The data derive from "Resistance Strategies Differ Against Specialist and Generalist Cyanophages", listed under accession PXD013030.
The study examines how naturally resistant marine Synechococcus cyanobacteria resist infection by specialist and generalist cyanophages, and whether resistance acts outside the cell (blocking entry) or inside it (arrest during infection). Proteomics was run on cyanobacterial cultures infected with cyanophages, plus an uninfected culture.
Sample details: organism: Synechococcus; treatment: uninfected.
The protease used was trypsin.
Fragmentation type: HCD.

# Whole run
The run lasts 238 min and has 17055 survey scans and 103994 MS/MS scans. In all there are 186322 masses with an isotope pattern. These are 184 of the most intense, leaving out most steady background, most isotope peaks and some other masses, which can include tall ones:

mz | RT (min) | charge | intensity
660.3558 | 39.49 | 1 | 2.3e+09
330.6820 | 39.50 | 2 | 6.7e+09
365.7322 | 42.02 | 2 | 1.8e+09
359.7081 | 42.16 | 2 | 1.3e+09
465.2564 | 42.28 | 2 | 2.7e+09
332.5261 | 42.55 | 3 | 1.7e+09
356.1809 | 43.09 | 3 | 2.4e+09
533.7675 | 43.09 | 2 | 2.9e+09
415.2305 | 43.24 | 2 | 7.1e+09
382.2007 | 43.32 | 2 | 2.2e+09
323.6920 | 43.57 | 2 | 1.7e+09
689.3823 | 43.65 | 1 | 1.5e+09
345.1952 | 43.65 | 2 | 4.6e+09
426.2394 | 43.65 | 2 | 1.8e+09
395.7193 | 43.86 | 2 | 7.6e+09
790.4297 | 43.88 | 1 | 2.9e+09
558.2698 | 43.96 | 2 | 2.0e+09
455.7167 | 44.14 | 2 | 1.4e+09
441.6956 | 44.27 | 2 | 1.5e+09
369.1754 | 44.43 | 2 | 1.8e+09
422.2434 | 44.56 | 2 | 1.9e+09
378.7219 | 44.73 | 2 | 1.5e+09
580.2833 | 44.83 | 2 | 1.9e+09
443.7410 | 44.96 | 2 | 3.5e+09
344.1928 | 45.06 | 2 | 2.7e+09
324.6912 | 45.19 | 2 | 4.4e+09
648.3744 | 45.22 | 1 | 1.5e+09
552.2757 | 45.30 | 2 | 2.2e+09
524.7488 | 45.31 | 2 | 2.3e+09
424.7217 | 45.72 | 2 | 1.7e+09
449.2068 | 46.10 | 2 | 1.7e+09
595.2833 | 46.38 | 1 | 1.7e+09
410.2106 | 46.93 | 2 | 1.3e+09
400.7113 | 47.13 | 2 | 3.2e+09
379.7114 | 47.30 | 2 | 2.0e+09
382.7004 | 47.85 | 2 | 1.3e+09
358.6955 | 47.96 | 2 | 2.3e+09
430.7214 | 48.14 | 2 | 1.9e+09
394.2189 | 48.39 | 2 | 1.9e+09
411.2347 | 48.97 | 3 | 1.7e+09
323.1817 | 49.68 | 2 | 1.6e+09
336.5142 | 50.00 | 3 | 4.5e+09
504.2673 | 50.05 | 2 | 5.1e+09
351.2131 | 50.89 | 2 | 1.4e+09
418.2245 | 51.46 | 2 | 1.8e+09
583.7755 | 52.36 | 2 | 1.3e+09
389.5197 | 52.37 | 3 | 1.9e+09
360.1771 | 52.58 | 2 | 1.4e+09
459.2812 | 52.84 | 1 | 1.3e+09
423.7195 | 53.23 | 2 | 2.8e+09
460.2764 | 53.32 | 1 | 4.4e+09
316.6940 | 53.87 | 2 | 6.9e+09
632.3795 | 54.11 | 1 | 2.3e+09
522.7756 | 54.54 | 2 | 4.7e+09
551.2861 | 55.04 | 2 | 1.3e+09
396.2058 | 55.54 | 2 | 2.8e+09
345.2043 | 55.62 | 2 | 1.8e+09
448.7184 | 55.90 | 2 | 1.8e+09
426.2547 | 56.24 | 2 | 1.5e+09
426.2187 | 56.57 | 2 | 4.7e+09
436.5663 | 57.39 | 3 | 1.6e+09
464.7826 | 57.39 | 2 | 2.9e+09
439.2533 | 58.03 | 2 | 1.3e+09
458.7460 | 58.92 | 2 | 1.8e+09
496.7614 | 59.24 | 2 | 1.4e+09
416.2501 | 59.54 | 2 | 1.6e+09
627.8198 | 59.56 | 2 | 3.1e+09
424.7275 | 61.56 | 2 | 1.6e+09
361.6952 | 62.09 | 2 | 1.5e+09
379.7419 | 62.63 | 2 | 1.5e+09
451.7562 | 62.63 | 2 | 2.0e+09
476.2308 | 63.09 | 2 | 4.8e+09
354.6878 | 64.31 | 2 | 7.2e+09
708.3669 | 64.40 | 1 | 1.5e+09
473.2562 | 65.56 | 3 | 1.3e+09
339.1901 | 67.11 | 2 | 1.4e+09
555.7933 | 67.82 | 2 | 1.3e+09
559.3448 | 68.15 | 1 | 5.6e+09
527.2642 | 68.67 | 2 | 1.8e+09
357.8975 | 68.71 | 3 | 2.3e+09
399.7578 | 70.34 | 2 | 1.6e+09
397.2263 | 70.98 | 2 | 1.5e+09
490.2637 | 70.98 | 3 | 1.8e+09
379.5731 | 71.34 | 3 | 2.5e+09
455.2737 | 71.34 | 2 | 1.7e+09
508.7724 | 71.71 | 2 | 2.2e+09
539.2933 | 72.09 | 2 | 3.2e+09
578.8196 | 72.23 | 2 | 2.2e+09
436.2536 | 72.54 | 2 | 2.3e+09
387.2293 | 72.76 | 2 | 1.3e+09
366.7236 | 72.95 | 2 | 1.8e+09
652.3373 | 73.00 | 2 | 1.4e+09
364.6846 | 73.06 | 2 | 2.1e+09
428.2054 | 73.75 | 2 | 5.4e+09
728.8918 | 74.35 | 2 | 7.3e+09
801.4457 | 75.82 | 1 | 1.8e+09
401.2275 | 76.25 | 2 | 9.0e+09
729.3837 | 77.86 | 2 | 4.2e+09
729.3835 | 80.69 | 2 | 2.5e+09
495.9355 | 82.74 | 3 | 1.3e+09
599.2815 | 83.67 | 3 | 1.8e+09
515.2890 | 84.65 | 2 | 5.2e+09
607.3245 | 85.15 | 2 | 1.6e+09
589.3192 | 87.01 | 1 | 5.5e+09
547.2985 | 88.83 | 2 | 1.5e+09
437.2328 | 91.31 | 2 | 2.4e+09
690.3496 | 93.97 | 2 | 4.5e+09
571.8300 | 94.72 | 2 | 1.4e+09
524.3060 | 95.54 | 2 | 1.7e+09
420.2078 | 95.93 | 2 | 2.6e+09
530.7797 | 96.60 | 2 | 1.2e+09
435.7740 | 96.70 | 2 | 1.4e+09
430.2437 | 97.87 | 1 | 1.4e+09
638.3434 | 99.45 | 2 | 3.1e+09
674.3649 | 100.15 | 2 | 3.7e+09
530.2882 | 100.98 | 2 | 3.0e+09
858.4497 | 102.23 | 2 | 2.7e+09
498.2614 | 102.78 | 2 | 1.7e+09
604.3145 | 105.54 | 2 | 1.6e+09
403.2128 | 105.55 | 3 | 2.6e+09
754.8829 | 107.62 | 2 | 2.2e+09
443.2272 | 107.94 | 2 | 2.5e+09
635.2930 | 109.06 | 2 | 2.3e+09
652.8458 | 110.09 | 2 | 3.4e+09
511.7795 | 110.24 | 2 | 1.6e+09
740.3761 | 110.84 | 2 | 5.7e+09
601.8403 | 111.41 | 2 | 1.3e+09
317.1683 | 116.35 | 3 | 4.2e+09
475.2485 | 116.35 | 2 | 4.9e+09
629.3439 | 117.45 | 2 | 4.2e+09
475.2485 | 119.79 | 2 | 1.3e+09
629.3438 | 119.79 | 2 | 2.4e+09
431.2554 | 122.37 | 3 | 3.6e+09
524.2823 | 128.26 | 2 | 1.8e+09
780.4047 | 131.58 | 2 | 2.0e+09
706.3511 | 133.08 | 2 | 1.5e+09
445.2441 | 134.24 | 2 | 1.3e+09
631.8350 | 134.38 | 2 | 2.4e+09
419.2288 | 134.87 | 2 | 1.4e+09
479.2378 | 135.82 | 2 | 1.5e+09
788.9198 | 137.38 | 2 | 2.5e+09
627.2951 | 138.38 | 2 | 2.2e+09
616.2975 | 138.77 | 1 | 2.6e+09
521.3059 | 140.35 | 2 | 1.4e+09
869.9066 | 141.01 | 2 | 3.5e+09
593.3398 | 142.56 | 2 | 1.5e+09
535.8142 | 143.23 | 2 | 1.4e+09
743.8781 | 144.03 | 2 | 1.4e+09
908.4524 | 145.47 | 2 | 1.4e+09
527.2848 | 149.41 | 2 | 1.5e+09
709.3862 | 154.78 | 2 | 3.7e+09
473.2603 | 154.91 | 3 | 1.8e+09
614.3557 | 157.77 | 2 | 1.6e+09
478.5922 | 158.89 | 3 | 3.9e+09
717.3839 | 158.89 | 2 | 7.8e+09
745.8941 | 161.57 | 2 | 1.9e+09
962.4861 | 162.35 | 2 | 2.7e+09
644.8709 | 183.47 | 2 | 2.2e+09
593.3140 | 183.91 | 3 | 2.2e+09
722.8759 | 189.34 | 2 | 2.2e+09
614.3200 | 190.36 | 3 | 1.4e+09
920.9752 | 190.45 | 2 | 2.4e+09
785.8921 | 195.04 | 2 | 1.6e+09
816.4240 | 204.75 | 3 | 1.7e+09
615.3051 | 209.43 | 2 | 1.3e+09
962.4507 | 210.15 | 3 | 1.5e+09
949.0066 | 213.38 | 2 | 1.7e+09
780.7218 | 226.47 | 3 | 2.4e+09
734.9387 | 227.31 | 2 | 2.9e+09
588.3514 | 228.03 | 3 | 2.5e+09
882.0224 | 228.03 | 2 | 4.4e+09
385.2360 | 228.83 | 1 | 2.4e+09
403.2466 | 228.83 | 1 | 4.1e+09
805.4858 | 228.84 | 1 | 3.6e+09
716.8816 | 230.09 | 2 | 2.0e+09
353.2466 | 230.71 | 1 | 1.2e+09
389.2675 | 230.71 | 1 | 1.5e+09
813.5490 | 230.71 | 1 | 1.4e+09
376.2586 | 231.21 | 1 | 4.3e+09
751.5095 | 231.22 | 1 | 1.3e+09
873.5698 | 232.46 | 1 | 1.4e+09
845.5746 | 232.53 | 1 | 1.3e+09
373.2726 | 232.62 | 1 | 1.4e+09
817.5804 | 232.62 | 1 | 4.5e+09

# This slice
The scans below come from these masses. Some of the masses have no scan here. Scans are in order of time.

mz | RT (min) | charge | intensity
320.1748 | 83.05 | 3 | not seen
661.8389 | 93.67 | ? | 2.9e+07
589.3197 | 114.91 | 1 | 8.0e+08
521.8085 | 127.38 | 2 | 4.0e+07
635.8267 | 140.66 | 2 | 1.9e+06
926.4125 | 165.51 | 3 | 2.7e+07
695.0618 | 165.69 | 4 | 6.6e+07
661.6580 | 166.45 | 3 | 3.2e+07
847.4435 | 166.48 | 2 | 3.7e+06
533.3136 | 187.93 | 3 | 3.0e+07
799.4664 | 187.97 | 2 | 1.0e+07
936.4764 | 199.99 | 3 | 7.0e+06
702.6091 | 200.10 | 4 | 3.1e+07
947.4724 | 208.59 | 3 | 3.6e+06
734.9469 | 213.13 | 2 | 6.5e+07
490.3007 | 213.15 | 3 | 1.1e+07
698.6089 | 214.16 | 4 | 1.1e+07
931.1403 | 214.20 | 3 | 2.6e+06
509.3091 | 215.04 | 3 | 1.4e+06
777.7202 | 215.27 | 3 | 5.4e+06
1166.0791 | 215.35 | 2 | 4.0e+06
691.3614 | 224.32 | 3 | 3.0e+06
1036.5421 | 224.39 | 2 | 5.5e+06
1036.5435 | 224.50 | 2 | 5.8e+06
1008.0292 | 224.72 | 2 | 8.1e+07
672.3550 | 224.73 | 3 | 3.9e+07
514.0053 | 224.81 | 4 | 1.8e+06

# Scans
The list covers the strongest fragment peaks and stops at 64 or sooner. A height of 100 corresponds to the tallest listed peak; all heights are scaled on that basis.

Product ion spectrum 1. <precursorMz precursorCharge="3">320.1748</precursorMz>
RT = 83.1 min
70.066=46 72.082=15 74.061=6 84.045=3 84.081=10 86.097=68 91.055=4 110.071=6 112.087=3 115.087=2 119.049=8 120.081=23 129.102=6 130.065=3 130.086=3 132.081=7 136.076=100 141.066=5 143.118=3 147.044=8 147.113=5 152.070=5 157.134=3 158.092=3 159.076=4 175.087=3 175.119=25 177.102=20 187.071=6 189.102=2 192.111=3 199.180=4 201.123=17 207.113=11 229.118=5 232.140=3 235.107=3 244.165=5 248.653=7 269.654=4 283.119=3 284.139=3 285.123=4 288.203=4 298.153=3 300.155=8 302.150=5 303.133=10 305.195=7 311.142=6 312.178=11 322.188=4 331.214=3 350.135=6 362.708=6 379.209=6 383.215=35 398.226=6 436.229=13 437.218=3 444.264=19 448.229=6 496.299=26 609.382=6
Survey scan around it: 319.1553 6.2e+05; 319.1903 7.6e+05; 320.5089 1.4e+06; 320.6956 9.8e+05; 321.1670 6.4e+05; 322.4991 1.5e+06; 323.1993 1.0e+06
Call: YADLLAHR
Assignment confidence: confident
Assignments: imm(L/I) (86.097); imm(H) (110.071); imm(R-17) (112.087); imm(Y) (136.076); y1-17 (158.092); int. AD-28 (159.076); y1 (175.119); int. AD (187.071); y3^2+ (192.111); int. DL-28 (201.123); a2 (207.113); int. DL (229.118); b2 (235.107); y4^2+ (248.653); int. ADL (300.155); y5^2+ (305.195); y2 (312.178); int. LAH (322.188); b3 (350.135); y6^2+ (362.708); y3 (383.215); y7^2+ (398.226); y4 (496.299); y5 (609.382)

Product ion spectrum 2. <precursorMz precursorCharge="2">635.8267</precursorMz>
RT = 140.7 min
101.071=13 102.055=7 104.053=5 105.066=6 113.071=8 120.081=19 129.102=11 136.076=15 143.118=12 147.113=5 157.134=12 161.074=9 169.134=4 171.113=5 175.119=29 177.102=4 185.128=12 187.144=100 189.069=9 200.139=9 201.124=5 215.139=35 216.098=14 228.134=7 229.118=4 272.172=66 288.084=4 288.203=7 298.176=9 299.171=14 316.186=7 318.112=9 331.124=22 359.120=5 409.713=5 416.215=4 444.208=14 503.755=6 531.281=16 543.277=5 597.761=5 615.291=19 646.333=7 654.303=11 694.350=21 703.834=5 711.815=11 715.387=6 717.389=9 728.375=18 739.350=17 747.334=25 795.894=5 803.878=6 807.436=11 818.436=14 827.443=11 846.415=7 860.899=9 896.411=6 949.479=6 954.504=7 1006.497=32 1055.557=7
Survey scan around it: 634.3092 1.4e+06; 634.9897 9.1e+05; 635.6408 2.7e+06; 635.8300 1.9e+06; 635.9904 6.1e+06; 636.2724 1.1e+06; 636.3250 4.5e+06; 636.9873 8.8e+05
Call: SQDLVLPMDPR
Assignment confidence: confident
Assignments: imm(Q) (101.071); imm(M) (104.053); y1 (175.119); b2 (216.098); y2 (272.172); b3 (331.124); a4 (416.215); b4 (444.208); b5 (543.277); y5 (615.291); y6 (728.375); y7 (827.443); y9 (1055.557)

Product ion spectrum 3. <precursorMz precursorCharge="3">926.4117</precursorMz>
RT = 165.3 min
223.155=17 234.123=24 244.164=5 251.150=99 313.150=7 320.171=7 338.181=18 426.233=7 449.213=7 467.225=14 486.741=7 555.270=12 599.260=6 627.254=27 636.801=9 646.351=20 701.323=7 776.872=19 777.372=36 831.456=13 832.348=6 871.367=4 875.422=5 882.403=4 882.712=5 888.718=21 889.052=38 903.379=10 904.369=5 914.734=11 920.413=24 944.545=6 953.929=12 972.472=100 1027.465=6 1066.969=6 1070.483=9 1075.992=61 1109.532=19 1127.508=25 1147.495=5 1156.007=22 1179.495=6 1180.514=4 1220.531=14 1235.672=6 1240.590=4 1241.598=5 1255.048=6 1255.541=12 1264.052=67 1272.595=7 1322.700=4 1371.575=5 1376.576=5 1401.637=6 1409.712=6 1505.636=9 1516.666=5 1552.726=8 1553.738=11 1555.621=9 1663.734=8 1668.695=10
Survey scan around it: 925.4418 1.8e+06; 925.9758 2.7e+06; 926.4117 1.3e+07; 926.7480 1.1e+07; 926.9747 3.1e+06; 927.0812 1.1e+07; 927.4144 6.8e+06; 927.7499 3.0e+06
Call: LHSEC[Carbamidomethyl]PFGSVFDEYHPNDSAALER
Assignment confidence: confident
Assignments: a2 (223.155); b2 (251.150); b3-18 (320.171); b3 (338.181); b4-18 (449.213); b4 (467.225); y9^2+ (486.741); y10^2+ (555.270); a5 (599.260); b5 (627.254); y11^2+ (636.801); y6 (646.351); y12^2+ (701.323); y8 (875.422); y23^3+ (888.718); y23^3+ isotope (889.052); b15^2+ (903.379); prec-18^3+ (920.413); y17^2+ (953.929); y9 (972.472); y18^2+ (1027.465); y19^2+ (1075.992); y10 (1109.532); y20-17^2+ (1147.495); y20^2+ (1156.007); y21^2+ (1220.531); y22-18^2+ (1255.048); y22-17^2+ (1255.541); y22^2+ (1264.052); y11 (1272.595); y12 (1401.637); b13 (1505.636); y13 (1516.666); y14 (1663.734); b14 (1668.695)

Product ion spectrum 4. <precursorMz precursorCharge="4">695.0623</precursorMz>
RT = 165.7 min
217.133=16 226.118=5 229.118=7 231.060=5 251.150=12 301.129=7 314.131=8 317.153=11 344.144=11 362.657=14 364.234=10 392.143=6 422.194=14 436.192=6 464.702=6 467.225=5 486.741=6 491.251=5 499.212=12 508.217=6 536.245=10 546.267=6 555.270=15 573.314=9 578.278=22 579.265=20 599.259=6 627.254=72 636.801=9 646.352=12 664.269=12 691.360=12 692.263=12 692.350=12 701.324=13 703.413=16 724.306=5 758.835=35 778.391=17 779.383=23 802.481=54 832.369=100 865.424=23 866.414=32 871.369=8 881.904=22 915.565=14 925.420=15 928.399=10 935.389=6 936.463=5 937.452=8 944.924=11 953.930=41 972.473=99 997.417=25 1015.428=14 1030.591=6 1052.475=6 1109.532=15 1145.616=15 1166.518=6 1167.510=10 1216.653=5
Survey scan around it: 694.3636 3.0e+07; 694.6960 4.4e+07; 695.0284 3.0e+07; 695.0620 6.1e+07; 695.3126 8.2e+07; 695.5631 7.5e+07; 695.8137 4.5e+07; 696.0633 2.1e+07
The same neutral mass as scan 3, in a different charge state and at about the same time. Recurring here: that scan's y6, y9, y9^2+, y10, y10^2+, y11^2+, y12^2+ and y17^2+.
Call: LHSEC[Carbamidomethyl]PFGSVFDEYHPNDSAALER
Assignment confidence: confident
Assignments: b2 (251.150); int. YH (301.129); b5^2+ (314.131); b6^2+ (362.657); int. FDE (392.143); b7^2+ (436.192); b8^2+ (464.702); b4 (467.225); y9^2+ (486.741); b9-18^2+ (499.212); b9^2+ (508.217); y10-18^2+ (546.267); y10^2+ (555.270); a5 (599.259); b5 (627.254); y11^2+ (636.801); y6 (646.352); y12^2+ (701.324); b6 (724.306); y13^2+ (758.835); y14^2+ (832.369); b7 (871.369); y15^2+ (881.904); y16^2+ (925.420); b8 (928.399); y17-18^2+ (944.924); y17^2+ (953.930); y9 (972.473); b9-18 (997.417); b9 (1015.428); y10 (1109.532)
Another precursor seems to contribute: LLHPELVIDDASSLSDTQK (3+), giving b3 (364.234); y5 (578.278); y6 (691.360); b6 (703.413); y7 (778.391); b7 (802.481); y8 (865.424); b8 (915.565); y9 (936.463); b9 (1030.591); b10 (1145.616); y11 (1166.518); b11 (1216.653)

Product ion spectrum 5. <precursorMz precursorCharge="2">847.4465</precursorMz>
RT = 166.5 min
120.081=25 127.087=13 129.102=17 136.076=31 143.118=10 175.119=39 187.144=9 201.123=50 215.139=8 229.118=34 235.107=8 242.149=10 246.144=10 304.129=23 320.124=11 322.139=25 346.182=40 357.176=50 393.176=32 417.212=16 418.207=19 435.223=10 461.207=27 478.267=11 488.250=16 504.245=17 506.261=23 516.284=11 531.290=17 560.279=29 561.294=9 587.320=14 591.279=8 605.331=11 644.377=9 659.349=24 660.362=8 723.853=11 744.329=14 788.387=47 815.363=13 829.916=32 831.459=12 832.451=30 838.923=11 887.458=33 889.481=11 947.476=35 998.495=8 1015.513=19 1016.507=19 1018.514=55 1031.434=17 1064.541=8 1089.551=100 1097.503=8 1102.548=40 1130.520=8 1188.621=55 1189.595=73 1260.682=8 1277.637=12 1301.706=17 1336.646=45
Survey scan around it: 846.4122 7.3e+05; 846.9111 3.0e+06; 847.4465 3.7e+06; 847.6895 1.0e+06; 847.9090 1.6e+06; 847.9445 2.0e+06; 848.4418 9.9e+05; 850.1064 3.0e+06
Call: ASYALVAADSTILNER
Assignment confidence: fairly confident
Assignments: imm(Y) (136.076); y1 (175.119); int. VAA (242.149); b3-18 (304.129); b3 (322.139); int. LNE (357.176); b4 (393.176); y3 (418.207); int. SYAL (435.223); a5 (478.267); b5-18 (488.250); b5 (506.261); y4 (531.290); b6-18 (587.320); b6 (605.331); y5 (644.377); y7 (832.451); prec-17^2+ (838.923); y8 (947.476); y9 (1018.514); y10 (1089.551); y11 (1188.621); y12 (1301.706)

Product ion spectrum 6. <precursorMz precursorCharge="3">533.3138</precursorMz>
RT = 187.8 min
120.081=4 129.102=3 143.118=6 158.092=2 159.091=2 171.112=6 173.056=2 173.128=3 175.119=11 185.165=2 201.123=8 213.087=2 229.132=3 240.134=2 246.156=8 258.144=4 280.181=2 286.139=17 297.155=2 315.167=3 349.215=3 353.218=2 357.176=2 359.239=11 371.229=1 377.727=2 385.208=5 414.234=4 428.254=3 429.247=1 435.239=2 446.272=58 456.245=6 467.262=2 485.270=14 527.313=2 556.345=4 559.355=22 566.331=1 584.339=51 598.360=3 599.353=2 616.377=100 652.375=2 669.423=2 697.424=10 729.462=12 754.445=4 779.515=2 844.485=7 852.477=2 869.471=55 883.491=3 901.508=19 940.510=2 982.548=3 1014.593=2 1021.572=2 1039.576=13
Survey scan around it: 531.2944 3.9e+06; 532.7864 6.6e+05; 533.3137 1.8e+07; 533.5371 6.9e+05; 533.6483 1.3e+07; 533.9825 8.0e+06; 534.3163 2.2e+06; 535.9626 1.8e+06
Call: KADVAVLGDLGLSLAR
Assignment confidence: confident
Assignments: int. VA-28 (143.118); y1-17 (158.092); int. VA (171.112); int. GD (173.056); int. LS-28 (173.128); y1 (175.119); int. LS (201.123); int. GLS-18 (240.134); y2 (246.156); int. GLS (258.144); y5^2+ (280.181); int. ADV (286.139); b3-18 (297.155); b3 (315.167); b7^2+ (349.215); int. ADVA (357.176); y3 (359.239); int. LGLS (371.229); b8^2+ (377.727); int. DVAV (385.208); b4 (414.234); y4-17 (429.247); b9^2+ (435.239); y4 (446.272); b5-18 (467.262); b5 (485.270); prec-18^3+ (527.313); a6 (556.345); y5 (559.355); b6-18 (566.331); b6 (584.339); y6-17 (599.353); y6 (616.377); b7 (697.424); y7 (729.462); b8 (754.445); y8 (844.485); b9 (869.471); y9-18 (883.491); y9 (901.508); b10 (982.548); y10 (1014.593); b11-18 (1021.572); b11 (1039.576)

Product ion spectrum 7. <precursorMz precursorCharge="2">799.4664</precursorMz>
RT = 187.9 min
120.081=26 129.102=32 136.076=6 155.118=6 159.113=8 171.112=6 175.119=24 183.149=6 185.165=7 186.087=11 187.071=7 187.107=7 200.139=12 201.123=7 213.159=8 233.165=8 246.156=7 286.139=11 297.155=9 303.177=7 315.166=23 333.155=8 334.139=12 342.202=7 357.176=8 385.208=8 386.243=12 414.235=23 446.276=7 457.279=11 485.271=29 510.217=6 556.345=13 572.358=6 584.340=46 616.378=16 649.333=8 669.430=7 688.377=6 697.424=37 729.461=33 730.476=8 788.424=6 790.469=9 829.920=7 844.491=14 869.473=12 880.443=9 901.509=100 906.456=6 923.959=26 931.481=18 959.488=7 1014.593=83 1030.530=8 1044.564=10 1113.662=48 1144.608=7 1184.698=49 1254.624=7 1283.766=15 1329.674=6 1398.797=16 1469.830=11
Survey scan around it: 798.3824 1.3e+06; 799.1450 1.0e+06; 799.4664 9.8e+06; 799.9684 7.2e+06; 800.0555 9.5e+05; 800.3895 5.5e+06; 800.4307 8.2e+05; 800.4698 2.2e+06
The same neutral mass as scan 6, at another charge and at about the same time. Shared peaks include scan 6's y1, y2, y4, y6, y7, y8, y9 and y10.
Call: KADVAVLGDLGLSLAR
Assignment confidence: confident
Assignments: int. VA (171.112); y1 (175.119); int. VL-28 (185.165); int. AD (187.071); b2 (200.139); int. LS (201.123); int. VL (213.159); y2 (246.156); int. ADV (286.139); b3-18 (297.155); b3 (315.166); int. ADVA (357.176); int. DVAV (385.208); b4 (414.235); y4 (446.276); a5 (457.279); b5 (485.271); a6 (556.345); b6 (584.340); y6 (616.378); a7 (669.430); b7 (697.424); y7 (729.461); prec-18^2+ (790.469); y8 (844.491); b9 (869.473); y9 (901.509); y10 (1014.593); y11 (1113.662); y12 (1184.698); y13 (1283.766); y14 (1398.797); y15 (1469.830)

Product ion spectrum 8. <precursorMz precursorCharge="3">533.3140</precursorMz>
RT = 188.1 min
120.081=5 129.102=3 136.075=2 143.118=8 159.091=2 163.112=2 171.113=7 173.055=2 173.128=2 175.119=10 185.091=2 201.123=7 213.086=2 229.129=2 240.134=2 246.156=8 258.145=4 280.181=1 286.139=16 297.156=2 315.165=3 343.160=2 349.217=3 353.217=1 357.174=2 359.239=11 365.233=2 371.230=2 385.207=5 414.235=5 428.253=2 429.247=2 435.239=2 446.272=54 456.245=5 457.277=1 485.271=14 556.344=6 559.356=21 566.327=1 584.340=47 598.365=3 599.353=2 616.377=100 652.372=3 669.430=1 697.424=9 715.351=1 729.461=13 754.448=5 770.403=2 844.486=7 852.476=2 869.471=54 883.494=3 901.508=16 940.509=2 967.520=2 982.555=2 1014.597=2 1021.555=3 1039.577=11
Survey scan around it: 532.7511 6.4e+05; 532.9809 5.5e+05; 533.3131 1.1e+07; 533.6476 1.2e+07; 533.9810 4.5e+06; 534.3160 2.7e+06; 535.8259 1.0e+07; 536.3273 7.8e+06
The same precursor as scan 6 and at about the same time. Shared peaks include that scan's y4, y5, y5^2+, y6, y7, y8, y9 and y10.
Call: KADVAVLGDLGLSLAR
Assignment confidence: confident
Assignments: int. VA-28 (143.118); int. VA (171.113); int. GD (173.055); int. LS-28 (173.128); y1 (175.119); int. LS (201.123); y2-17 (229.129); int. GLS-18 (240.134); y2 (246.156); int. GLS (258.145); y5^2+ (280.181); int. ADV (286.139); b3-18 (297.156); b3 (315.165); int. GDLG (343.160); b7^2+ (349.217); int. ADVA (357.174); y3 (359.239); y7^2+ (365.233); int. LGLS (371.230); int. DVAV (385.207); b4 (414.235); y4-17 (429.247); b9^2+ (435.239); y4 (446.272); a5 (457.277); b5 (485.271); a6 (556.344); y5 (559.356); b6-18 (566.327); b6 (584.340); y6-18 (598.365); y6-17 (599.353); y6 (616.377); a7 (669.430); b7 (697.424); y7 (729.461); b8 (754.448); y8 (844.486); b9 (869.471); y9-18 (883.494); y9 (901.508); b10 (982.555); y10 (1014.597); b11 (1039.577)

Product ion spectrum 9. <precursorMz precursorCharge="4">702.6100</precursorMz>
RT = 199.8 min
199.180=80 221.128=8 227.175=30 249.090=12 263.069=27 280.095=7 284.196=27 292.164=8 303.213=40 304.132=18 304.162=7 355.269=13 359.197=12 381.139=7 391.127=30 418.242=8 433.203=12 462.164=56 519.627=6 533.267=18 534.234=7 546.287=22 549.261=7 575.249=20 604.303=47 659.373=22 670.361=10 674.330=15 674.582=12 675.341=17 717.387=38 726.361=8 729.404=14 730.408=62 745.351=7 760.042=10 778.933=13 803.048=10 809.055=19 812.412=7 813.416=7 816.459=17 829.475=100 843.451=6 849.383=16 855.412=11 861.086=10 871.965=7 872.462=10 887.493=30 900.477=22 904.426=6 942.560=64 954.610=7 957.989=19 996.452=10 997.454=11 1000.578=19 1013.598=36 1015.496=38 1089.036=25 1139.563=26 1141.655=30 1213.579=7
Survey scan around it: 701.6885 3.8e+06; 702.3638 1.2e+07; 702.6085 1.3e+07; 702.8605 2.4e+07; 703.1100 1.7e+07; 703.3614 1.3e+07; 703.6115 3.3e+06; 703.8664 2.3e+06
Call: IIGVM[Oxidation]TFDDGGEVDDKVIAVLADDKR
Assignment confidence: confident
Assignments: a2 (199.180); b2 (227.175); int. M[Oxidation]T (249.090); b3 (284.196); y2 (303.213); int. GVM[Oxidation] (304.132); y6^2+ (359.197); y3 (418.242); y14^3+ (519.627); y4 (533.267); y5 (604.303); y6 (717.387); y20^3+ (726.361); y13^2+ (729.404); y21^3+ (760.042); y14^2+ (778.933); y22^3+ (809.055); y7 (816.459); y15^2+ (843.451); y24^3+ (861.086); y16^2+ (871.965); y16^2+ isotope (872.462); y8 (887.493); y17^2+ (900.477); b17^2+ (904.426); y18^2+ (957.989); y9 (1000.578); y19^2+ (1015.496); y20^2+ (1089.036); y21^2+ (1139.563)
Another precursor seems to contribute: DM[Oxidation]QAIVALLEER (2+), giving b2 (263.069); y2 (304.162); b3 (391.127); y3 (433.203); b4 (462.164); y4 (546.287); b5 (575.249); y5 (659.373); y6 (730.408); b7 (745.351); y7 (829.475); y8 (942.560); y9 (1013.598); y10 (1141.655)

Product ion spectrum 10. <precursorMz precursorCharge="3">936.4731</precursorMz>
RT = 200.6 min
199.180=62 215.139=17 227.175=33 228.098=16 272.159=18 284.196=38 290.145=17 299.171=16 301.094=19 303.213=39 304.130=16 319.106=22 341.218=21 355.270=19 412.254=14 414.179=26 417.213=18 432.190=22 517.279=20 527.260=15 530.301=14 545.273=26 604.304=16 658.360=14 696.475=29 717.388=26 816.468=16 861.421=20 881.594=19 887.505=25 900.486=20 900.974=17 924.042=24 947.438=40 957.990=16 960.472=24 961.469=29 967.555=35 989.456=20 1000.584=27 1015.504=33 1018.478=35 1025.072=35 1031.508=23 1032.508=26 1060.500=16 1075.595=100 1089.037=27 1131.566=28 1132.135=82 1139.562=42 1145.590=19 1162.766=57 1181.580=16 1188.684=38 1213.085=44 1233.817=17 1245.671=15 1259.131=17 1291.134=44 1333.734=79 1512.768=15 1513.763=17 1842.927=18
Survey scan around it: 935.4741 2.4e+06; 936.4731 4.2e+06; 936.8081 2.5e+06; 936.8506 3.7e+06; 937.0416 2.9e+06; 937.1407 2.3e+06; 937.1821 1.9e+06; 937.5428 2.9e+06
Same neutral mass as scan 9, in a different charge state. The peaks in common include scan 9's y5, y6, y9, y17^2+, y18^2+, y19^2+, y20^2+ and y21^2+.
Call: IIGVM[Oxidation]TFDDGGEVDDKVIAVLADDKR
Assignment confidence: confident
Assignments: a2 (199.180); b2 (227.175); b3 (284.196); y2 (303.213); int. GVM[Oxidation] (304.130); int. IGVM[Oxidation] (417.213); b5 (530.301); y5 (604.304); y6 (717.388); y17^2+ (900.486); y18^2+ (957.990); y9 (1000.584); y19^2+ (1015.504); y20^2+ (1089.037); y21^2+ (1139.562); y22^2+ (1213.085); y24-64^2+ (1259.131); y24^2+ (1291.134)

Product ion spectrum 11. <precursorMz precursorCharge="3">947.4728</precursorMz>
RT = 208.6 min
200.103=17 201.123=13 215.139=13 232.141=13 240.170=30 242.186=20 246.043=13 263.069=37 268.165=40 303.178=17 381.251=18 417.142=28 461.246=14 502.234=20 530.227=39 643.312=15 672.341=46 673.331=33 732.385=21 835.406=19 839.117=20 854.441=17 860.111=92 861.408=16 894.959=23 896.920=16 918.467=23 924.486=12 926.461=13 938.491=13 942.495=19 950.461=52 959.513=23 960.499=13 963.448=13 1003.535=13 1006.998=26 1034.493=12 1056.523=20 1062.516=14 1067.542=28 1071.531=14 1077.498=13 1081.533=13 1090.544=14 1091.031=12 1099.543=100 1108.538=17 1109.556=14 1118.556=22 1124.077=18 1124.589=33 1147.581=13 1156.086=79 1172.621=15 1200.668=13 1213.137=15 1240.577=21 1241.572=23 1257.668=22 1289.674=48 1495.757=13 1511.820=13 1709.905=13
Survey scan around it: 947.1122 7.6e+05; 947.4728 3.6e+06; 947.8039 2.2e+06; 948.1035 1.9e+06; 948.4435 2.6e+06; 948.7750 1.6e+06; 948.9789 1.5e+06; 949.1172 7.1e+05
Call: DM[Oxidation]PGIIGQLGSM[Oxidation]LGEHNVNIAAMQVGR
Assignment confidence: fairly confident
Assignments: y2 (232.141); b2 (263.069); int. PGI (268.165); int. PGII (381.251); b4 (417.142); a5 (502.234); b5 (530.227); b6 (643.312); y7 (732.385); y25^3+ (860.111); y18-64^2+ (918.467); y9-17 (942.495); y18^2+ (950.461); y9 (959.513); y19^2+ (1006.998); y20-17^2+ (1062.516); y21-64^2+ (1067.542); b21-18^2+ (1081.533); b21^2+ (1090.544); y21-17^2+ (1091.031); y21^2+ (1099.543); y22-17^2+ (1147.581); y22^2+ (1156.086); y11 (1172.621); y25-64^2+ (1257.668); y25^2+ (1289.674); y14 (1495.757)

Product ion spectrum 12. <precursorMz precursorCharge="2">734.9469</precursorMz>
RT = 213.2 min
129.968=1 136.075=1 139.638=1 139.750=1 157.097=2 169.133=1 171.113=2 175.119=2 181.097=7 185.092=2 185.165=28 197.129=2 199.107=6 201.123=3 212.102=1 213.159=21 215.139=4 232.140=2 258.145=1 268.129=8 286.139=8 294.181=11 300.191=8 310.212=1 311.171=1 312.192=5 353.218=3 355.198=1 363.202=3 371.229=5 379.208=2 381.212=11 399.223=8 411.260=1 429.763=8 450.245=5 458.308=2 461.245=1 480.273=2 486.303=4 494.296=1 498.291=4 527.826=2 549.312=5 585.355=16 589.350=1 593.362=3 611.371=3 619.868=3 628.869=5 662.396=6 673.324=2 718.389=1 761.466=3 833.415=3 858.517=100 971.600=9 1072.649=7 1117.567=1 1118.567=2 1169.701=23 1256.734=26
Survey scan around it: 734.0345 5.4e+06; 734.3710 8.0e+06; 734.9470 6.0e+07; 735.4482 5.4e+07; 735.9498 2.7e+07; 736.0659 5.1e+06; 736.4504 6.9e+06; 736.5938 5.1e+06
Call: VISPTLPVIVAFGR
Assignment confidence: confident
Assignments: int. SP-28 (157.097); int. PV-28 (169.133); int. VA (171.113); y1 (175.119); int. PT-18 (181.097); int. SP (185.092); a2 (185.165); int. PV (197.129); int. PT (199.107); int. IS (201.123); b2 (213.159); int. TL (215.139); y2 (232.140); int. SPT-18 (268.129); int. SPT (286.139); int. PTL-18 (294.181); b3 (300.191); int. LPV (310.212); int. PTL (312.192); y3 (379.208); int. ISPT (399.223); int. TLPV (411.260); y8^2+ (429.763); y4 (450.245); y9^2+ (486.303); b5 (498.291); y10-18^2+ (527.826); y5 (549.312); y11^2+ (585.355); b6-18 (593.362); b6 (611.371); y12-18^2+ (619.868); y12^2+ (628.869); y6 (662.396); y7 (761.466); y8 (858.517); y9 (971.600); y10 (1072.649); y11 (1169.701); y12 (1256.734)

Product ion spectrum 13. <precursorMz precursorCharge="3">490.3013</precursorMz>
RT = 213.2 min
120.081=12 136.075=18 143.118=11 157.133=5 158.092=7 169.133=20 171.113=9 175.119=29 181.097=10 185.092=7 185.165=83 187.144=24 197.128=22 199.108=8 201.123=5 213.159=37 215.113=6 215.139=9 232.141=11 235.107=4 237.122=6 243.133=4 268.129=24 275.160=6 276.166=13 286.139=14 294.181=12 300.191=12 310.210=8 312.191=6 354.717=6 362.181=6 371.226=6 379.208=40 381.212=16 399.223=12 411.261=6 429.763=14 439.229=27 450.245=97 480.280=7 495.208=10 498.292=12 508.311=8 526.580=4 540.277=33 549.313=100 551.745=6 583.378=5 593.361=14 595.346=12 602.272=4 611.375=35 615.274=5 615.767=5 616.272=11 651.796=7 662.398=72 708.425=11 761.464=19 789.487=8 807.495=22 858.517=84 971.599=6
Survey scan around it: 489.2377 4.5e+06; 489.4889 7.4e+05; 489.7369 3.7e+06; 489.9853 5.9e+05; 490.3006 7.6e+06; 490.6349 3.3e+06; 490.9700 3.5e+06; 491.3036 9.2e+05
The same neutral mass as scan 12, at another charge and at about the same time. Recurring here: that scan's y3, y4, y5, y6, y7, y8, y8^2+ and y9.
Call: VISPTLPVIVAFGR
Assignment confidence: confident
Assignments: imm(F) (120.081); int. VA-28 (143.118); y1-17 (158.092); int. PV-28 (169.133); int. VA (171.113); y1 (175.119); int. PT-18 (181.097); int. SP (185.092); a2 (185.165); int. TL-28 (187.144); int. PV (197.128); int. PT (199.108); int. IS (201.123); b2 (213.159); y2-17 (215.113); int. TL (215.139); y2 (232.141); int. SPT-18 (268.129); y5^2+ (275.160); int. SPT (286.139); int. PTL-18 (294.181); b3 (300.191); int. LPV (310.210); int. PTL (312.191); y3-17 (362.181); y3 (379.208); int. ISPT (399.223); int. TLPV (411.261); y8^2+ (429.763); y4 (450.245); b5-18 (480.280); b5 (498.292); int. PTLPV (508.311); y5 (549.313); a6 (583.378); b6-18 (593.361); b6 (611.375); y6 (662.398); b7 (708.425); y7 (761.464); b8-18 (789.487); b8 (807.495); y8 (858.517); y9 (971.599)

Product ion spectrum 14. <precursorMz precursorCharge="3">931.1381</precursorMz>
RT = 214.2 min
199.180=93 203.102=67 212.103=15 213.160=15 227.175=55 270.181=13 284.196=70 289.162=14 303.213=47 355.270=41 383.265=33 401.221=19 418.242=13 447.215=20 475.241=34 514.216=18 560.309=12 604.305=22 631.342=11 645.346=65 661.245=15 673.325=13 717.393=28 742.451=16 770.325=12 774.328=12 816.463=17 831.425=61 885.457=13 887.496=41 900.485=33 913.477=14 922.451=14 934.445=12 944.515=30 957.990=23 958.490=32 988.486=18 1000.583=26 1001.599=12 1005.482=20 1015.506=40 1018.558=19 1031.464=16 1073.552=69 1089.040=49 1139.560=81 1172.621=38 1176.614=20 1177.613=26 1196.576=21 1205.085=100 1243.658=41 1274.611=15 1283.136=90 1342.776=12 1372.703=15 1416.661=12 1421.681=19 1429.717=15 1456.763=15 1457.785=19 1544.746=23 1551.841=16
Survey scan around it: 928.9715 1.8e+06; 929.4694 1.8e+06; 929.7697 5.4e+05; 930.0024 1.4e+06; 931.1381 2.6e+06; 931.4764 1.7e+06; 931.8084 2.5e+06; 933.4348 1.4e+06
Compared with scan 10, the neutral mass is about 16.01 Da lighter. Recurring here: that scan's y5, y6, y9, y17^2+, y18^2+, y19^2+, y20^2+ and y21^2+. Moved by the same mass, divided by the ion's charge: scan 10's y22^2+ to 1205.085, y24^2+ to 1283.136.
Call: IIGVMTFDDGGEVDDKVIAVLADDKR
Assignment confidence: fairly confident
Assignments: a2 (199.180); int. VI (213.160); b2 (227.175); int. IGV (270.181); b3 (284.196); y2 (303.213); a4 (355.270); b4 (383.265); y3-17 (401.221); y3 (418.242); y5 (604.305); y6 (717.393); y7 (816.463); y8 (887.496); y17^2+ (900.485); y18^2+ (957.990); y18^2+ isotope (958.490); b19^2+ (988.486); y9 (1000.583); y19^2+ (1015.506); y20^2+ (1089.040); y21^2+ (1139.560); y22-17^2+ (1196.576); y22^2+ (1205.085); y24-17^2+ (1274.611); y24^2+ (1283.136); y12 (1342.776); y13 (1457.785)

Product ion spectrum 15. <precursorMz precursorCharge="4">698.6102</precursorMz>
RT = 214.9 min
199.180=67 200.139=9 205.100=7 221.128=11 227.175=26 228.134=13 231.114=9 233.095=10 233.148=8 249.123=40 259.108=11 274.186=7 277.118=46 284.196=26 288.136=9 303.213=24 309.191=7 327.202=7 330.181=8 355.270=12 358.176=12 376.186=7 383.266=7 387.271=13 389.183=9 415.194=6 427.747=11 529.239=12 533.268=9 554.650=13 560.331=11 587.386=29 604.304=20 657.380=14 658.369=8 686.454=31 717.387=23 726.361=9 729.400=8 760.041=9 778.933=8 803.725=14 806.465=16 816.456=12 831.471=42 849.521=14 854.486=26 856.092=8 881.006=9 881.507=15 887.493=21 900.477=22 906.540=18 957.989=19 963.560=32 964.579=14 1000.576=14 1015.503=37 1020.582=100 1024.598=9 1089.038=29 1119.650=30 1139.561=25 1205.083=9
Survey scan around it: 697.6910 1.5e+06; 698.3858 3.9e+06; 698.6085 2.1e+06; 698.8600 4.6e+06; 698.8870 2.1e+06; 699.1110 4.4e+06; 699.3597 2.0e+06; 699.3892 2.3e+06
The same neutral mass as scan 14, at another charge. Recurring here: that scan's y8, y9, y17^2+, y18^2+, y19^2+, y20^2+, y21^2+ and y22^2+.
Call: IIGVMTFDDGGEVDDKVIAVLADDKR
Assignment confidence: confident
Assignments: a2 (199.180); b2 (227.175); b3 (284.196); int. GVM (288.136); y2 (303.213); a4 (355.270); b4 (383.266); int. GVMT (389.183); y4 (533.268); y5 (604.304); y6 (717.387); y20^3+ (726.361); y13^2+ (729.400); y21^3+ (760.041); y14^2+ (778.933); y22^3+ (803.725); y7 (816.456); y8 (887.493); y17^2+ (900.477); y18^2+ (957.989); y9 (1000.576); y19^2+ (1015.503); y20^2+ (1089.038); y21^2+ (1139.561); y22^2+ (1205.083)

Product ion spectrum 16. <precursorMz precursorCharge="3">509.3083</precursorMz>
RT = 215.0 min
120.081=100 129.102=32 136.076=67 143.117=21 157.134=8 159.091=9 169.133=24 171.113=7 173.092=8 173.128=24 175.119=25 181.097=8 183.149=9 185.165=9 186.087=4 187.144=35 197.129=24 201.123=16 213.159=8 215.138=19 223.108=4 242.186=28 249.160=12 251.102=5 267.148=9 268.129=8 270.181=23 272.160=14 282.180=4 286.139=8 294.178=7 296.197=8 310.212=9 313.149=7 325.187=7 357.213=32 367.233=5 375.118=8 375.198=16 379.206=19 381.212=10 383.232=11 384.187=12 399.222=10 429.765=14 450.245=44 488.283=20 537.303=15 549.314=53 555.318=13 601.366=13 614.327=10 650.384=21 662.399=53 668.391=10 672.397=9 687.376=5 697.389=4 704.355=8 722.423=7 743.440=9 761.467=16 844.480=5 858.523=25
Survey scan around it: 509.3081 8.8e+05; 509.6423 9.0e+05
Against scan 13, this peptide measures about 57.02 Da heavier. Shared peaks include that scan's y1, y3, y4, y5, y6, y7, y8 and y8^2+. Moved by the same mass: that scan's b2 to 270.181, b3 to 357.213, b5 to 555.318, b6 to 668.391.
Call: [Carbamidomethyl]-VISPTLPVIVAFGR
Assignment confidence: leaning
Assignments: imm(F) (120.081); a1 (129.102); int. VA-28 (143.117); int. PV-28 (169.133); int. VA (171.113); int. IS-28 (173.128); y1 (175.119); int. VI-28 (185.165); int. TL-28 (187.144); int. PV (197.129); int. IS (201.123); int. VI (213.159); int. TL (215.138); a2 (242.186); int. SPT-18 (268.129); b2 (270.181); int. SPT (286.139); int. LPV (310.212); b3 (357.213); y3 (379.206); int. ISPT (399.222); y8^2+ (429.765); y4 (450.245); b5-18 (537.303); y5 (549.314); b5 (555.318); b6-18 (650.384); y6 (662.399); b6 (668.391); y7 (761.467); y8 (858.523)

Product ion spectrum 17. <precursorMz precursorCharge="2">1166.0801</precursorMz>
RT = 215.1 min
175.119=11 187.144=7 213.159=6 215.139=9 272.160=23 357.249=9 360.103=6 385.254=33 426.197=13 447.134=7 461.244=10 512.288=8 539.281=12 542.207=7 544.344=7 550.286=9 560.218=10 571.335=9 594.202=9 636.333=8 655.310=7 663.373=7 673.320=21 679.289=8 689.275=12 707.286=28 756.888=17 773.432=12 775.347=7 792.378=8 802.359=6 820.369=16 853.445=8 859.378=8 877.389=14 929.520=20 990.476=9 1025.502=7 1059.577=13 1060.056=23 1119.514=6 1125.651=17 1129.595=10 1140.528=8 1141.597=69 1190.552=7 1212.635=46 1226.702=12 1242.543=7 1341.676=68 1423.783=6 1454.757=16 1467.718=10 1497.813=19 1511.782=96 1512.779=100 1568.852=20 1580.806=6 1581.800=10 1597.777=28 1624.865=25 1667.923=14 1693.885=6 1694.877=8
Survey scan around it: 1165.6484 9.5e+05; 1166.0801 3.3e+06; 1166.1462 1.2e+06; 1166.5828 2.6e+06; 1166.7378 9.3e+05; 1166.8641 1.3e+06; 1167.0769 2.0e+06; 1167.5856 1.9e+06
Call: LSDEDFIGIEAPDGVTTWPIR
Assignment confidence: confident
Assignments: y1 (175.119); int. DED (360.103); y3 (385.254); int. SDED (447.134); b5-18 (542.207); b5 (560.218); y4 (571.335); a6 (679.289); b6-18 (689.275); b6 (707.286); y6 (773.432); a7 (792.378); b7-18 (802.359); b7 (820.369); b8-18 (859.378); b8 (877.389); y8 (929.520); b9 (990.476); b10 (1119.514); y10 (1141.597); b11 (1190.552); y11 (1212.635); y12 (1341.676); y13 (1454.757); y14 (1511.782); y14 isotope (1512.779); y15 (1624.865)

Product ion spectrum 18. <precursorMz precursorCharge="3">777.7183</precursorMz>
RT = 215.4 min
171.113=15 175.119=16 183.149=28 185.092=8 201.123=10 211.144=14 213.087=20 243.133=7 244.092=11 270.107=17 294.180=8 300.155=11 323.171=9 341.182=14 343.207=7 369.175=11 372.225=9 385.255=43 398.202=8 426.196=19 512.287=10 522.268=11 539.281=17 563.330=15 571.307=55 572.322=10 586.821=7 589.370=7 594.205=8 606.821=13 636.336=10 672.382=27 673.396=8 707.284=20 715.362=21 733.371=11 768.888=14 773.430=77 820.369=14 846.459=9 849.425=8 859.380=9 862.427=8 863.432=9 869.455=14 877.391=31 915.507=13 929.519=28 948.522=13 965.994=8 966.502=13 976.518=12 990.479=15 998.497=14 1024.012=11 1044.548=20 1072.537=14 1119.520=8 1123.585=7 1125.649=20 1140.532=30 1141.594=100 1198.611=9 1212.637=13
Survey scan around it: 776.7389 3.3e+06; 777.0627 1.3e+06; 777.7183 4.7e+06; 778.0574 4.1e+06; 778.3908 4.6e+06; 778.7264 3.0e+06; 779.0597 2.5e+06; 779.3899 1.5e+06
The same neutral mass as scan 17, in a different charge state and at about the same time. Recurring here: scan 17's b9, b10, y1, y3, y6, y8, y10 and y11.
Call: LSDEDFIGIEAPDGVTTWPIR
Assignment confidence: confident
Assignments: int. IG (171.113); y1 (175.119); int. PI-28 (183.149); int. PD-28 (185.092); b2 (201.123); int. PI (211.144); int. PD (213.087); int. IE (243.133); int. PDG (270.107); int. GIE (300.155); int. PDGV (369.175); y3 (385.255); y10^2+ (571.307); y11^2+ (606.821); y5 (672.382); b6 (707.284); y6 (773.430); b7 (820.369); b8-18 (859.380); b8 (877.391); y8 (929.519); b9 (990.479); y9 (1044.548); b10 (1119.520); y10-18 (1123.585); y10 (1141.594); y11 (1212.637)

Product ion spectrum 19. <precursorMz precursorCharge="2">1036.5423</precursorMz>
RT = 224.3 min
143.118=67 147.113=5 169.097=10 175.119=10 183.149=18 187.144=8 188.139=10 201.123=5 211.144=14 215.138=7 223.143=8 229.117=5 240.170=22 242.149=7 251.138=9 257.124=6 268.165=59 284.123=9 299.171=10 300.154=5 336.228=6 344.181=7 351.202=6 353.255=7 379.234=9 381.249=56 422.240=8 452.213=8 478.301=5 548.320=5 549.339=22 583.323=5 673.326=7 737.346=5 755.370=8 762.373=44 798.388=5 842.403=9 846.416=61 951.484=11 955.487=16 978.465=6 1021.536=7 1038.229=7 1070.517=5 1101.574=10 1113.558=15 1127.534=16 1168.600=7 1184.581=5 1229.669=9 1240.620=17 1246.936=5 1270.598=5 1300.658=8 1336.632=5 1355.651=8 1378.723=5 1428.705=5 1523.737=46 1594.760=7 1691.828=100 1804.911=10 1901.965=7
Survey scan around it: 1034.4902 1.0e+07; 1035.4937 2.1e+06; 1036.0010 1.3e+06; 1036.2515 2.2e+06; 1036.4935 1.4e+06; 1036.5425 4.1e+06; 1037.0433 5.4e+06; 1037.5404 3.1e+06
Call: [Carbamidomethyl]-IPIPAPADLGDLSGFEAGFK
Assignment confidence: fairly confident
Assignments: a1 (143.118); y1 (147.113); int. PA (169.097); int. PI-28 (183.149); int. LS (201.123); int. PI (211.144); int. DL (229.117); a2 (240.170); b2 (268.165); int. PAD (284.123); int. ADL (300.154); y3 (351.202); a3 (353.255); int. PIPA (379.234); b3 (381.249); y4 (422.240); int. PAPAD (452.213); b4 (478.301); b5 (549.339); y7 (755.370); y15^2+ (762.373); y8 (842.403); y17^2+ (846.416); y19^2+ (951.484); y9 (955.487); y10 (1070.517); y11 (1127.534); y12 (1240.620); y13 (1355.651); y15 (1523.737); y16 (1594.760); y17 (1691.828); y18 (1804.911); y19 (1901.965)

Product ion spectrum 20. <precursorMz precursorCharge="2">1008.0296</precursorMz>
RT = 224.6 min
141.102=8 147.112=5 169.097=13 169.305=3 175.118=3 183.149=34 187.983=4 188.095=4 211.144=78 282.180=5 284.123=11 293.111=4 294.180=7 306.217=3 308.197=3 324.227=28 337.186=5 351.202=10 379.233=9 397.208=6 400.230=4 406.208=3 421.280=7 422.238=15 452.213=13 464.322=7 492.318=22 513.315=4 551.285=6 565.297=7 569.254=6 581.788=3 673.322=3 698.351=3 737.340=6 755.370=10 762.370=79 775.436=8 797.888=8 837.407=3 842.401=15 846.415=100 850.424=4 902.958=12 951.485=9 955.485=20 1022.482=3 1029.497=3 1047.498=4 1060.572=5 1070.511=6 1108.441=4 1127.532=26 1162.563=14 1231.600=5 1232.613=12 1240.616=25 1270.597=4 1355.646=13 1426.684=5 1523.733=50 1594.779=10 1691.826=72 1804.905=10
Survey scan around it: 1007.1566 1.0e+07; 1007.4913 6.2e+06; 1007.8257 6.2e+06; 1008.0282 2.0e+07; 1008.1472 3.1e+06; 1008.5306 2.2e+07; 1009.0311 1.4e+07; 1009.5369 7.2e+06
Compared with scan 19, this peptide measures about 57.03 Da lighter. Shared peaks include that scan's y13, y15, y15^2+, y16, y17, y17^2+, y18 and y19^2+. Moved by the same mass: scan 19's b2 to 211.144, b3 to 324.227, b4 to 421.280, b5 to 492.318.
Call: IPIPAPADLGDLSGFEAGFK
Assignment confidence: confident
Assignments: int. PA-28 (141.102); y1 (147.112); int. PA (169.097); a2 (183.149); b2 (211.144); int. IPA (282.180); int. PAD (284.123); y2 (294.180); b3-18 (306.217); int. PIP (308.197); b3 (324.227); int. PAPA (337.186); y3 (351.202); int. PIPA (379.233); int. PADL (397.208); b4 (421.280); y4 (422.238); int. PAPAD (452.213); a5 (464.322); b5 (492.318); y5 (551.285); int. PAPADL (565.297); int. PADLGD (569.254); y6 (698.351); y7 (755.370); y15^2+ (762.370); b8 (775.436); y16^2+ (797.888); y17-18^2+ (837.407); y8 (842.401); y17^2+ (846.415); y18^2+ (902.958); y19^2+ (951.485); y9 (955.485); b11 (1060.572); y10 (1070.511); y11 (1127.532); y12 (1240.616); y13 (1355.646); y14 (1426.684); y15 (1523.733); y16 (1594.779); y17 (1691.826); y18 (1804.905)

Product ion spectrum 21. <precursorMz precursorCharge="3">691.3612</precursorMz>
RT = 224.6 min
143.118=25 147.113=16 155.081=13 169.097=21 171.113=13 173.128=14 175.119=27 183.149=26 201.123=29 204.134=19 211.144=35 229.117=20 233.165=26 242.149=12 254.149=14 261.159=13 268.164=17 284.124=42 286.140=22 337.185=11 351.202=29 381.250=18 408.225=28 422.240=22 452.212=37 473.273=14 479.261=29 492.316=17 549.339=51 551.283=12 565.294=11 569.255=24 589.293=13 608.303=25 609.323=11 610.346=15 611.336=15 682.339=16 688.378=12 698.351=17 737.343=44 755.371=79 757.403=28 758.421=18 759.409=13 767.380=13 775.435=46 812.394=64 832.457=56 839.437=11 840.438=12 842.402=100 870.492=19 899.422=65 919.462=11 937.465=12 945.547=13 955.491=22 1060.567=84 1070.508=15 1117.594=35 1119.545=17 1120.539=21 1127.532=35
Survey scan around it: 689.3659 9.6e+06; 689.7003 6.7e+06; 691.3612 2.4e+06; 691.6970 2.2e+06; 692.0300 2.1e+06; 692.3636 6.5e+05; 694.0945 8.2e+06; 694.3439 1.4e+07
Same neutral mass as scan 19, in a different charge state and at about the same time. Shared peaks include that scan's y1, y3, y4, y7, y8, y9, y10 and y11.
Call: [Carbamidomethyl]-IPIPAPADLGDLSGFEAGFK
Assignment confidence: fairly confident
Assignments: a1 (143.118); y1 (147.113); b1 (171.113); b2 (268.164); int. PAD (284.124); int. DLG (286.140); int. PAPA (337.185); y3 (351.202); b3 (381.250); y4 (422.240); int. PAPAD (452.212); b5 (549.339); y5 (551.283); int. PAPADL (565.294); int. PADLGD (569.255); y6 (698.351); y7 (755.371); b8 (832.457); y8 (842.402); b9 (945.547); y9 (955.491); y10 (1070.508); b11 (1117.594); y11 (1127.532)

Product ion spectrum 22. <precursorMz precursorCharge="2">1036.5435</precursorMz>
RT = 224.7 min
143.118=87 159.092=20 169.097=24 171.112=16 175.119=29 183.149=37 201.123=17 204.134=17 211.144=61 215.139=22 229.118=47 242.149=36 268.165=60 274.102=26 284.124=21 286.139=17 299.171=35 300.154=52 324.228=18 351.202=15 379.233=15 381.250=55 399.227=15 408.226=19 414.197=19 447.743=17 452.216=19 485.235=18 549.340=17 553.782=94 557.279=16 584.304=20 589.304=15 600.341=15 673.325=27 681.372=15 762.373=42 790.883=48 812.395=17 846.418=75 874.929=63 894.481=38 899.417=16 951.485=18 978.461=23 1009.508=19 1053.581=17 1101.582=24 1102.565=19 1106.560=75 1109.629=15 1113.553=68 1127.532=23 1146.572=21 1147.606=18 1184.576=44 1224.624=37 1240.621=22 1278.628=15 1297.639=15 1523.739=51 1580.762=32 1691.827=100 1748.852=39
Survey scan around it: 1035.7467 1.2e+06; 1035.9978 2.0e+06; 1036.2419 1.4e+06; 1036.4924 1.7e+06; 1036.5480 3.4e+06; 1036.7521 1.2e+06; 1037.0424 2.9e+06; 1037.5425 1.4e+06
Call: unknown

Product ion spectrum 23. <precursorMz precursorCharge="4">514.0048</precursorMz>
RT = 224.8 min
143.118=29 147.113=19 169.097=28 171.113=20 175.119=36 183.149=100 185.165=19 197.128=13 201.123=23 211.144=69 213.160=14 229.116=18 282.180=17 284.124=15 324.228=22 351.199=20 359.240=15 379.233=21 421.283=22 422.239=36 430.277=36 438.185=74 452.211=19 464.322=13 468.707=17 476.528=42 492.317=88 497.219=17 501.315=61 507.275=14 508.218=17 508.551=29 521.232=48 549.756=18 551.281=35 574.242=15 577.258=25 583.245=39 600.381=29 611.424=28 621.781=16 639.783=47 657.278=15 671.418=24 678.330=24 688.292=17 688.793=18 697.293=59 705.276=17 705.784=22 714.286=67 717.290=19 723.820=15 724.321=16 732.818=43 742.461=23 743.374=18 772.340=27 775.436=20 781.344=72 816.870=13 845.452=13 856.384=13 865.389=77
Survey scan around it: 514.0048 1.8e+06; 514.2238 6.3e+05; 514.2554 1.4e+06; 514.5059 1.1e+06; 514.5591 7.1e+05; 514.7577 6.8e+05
Compared with scan 21, this peptide measures about 19.07 Da lighter. Shared peaks include scan 21's y1, y3, y4 and y5.
Call: IPIPAPADLGDLSGFEAGFK, carrying a calcium ion in place of two protons (+37.947 Da) at an undetermined site
Assignment confidence: fairly confident
Assignments: int. LG-28 (143.118); y1 (147.113); int. PA (169.097); int. LG (171.113); a2 (183.149); int. LS (201.123); b2 (211.144); int. DL (229.116); int. IPA (282.180); int. PAD (284.124); b3 (324.228); y3 (351.199); int. PIPA (379.233); b4 (421.283); y4 (422.239); int. PAPAD (452.211); a5 (464.322); b5 (492.317); y5 (551.281); y11-18^2+ (574.242); y11^2+ (583.245); y12^2+ (639.783); y13-18^2+ (688.292); y13-17^2+ (688.793); y13^2+ (697.293); y14-18^2+ (723.820); y14-18^2+ isotope (724.321); y14^2+ (732.818); y15-18^2+ (772.340); b8 (775.436); y15^2+ (781.344); y16^2+ (816.870); y17-18^2+ (856.384); y17^2+ (865.389)

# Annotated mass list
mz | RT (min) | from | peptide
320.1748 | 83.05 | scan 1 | YADLLAHR
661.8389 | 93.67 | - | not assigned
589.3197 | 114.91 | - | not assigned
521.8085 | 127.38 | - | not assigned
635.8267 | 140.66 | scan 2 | SQDLVLPMDPR
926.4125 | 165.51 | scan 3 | LHSEC[Carbamidomethyl]PFGSVFDEYHPNDSAALER
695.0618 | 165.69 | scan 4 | LHSEC[Carbamidomethyl]PFGSVFDEYHPNDSAALER
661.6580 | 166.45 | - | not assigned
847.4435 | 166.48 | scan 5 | ASYALVAADSTILNER
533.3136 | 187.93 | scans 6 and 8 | KADVAVLGDLGLSLAR
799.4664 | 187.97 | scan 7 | KADVAVLGDLGLSLAR
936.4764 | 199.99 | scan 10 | IIGVM[Oxidation]TFDDGGEVDDKVIAVLADDKR
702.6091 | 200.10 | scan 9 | IIGVM[Oxidation]TFDDGGEVDDKVIAVLADDKR
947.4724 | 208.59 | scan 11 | DM[Oxidation]PGIIGQLGSM[Oxidation]LGEHNVNIAAMQVGR
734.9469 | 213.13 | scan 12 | VISPTLPVIVAFGR
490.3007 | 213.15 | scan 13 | VISPTLPVIVAFGR
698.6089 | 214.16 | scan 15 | IIGVMTFDDGGEVDDKVIAVLADDKR
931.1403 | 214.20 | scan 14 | IIGVMTFDDGGEVDDKVIAVLADDKR
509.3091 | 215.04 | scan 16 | [Carbamidomethyl]-VISPTLPVIVAFGR (uncertain)
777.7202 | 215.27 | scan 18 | LSDEDFIGIEAPDGVTTWPIR
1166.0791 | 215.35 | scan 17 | LSDEDFIGIEAPDGVTTWPIR
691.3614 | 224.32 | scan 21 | [Carbamidomethyl]-IPIPAPADLGDLSGFEAGFK
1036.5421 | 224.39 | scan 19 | [Carbamidomethyl]-IPIPAPADLGDLSGFEAGFK
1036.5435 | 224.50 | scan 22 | not assigned
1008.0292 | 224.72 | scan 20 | IPIPAPADLGDLSGFEAGFK
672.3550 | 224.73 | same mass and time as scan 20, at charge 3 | IPIPAPADLGDLSGFEAGFK
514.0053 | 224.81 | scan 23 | IPIPAPADLGDLSGFEAGFK and a calcium ion in place of two protons (+37.947 Da), position not fixed by the fragments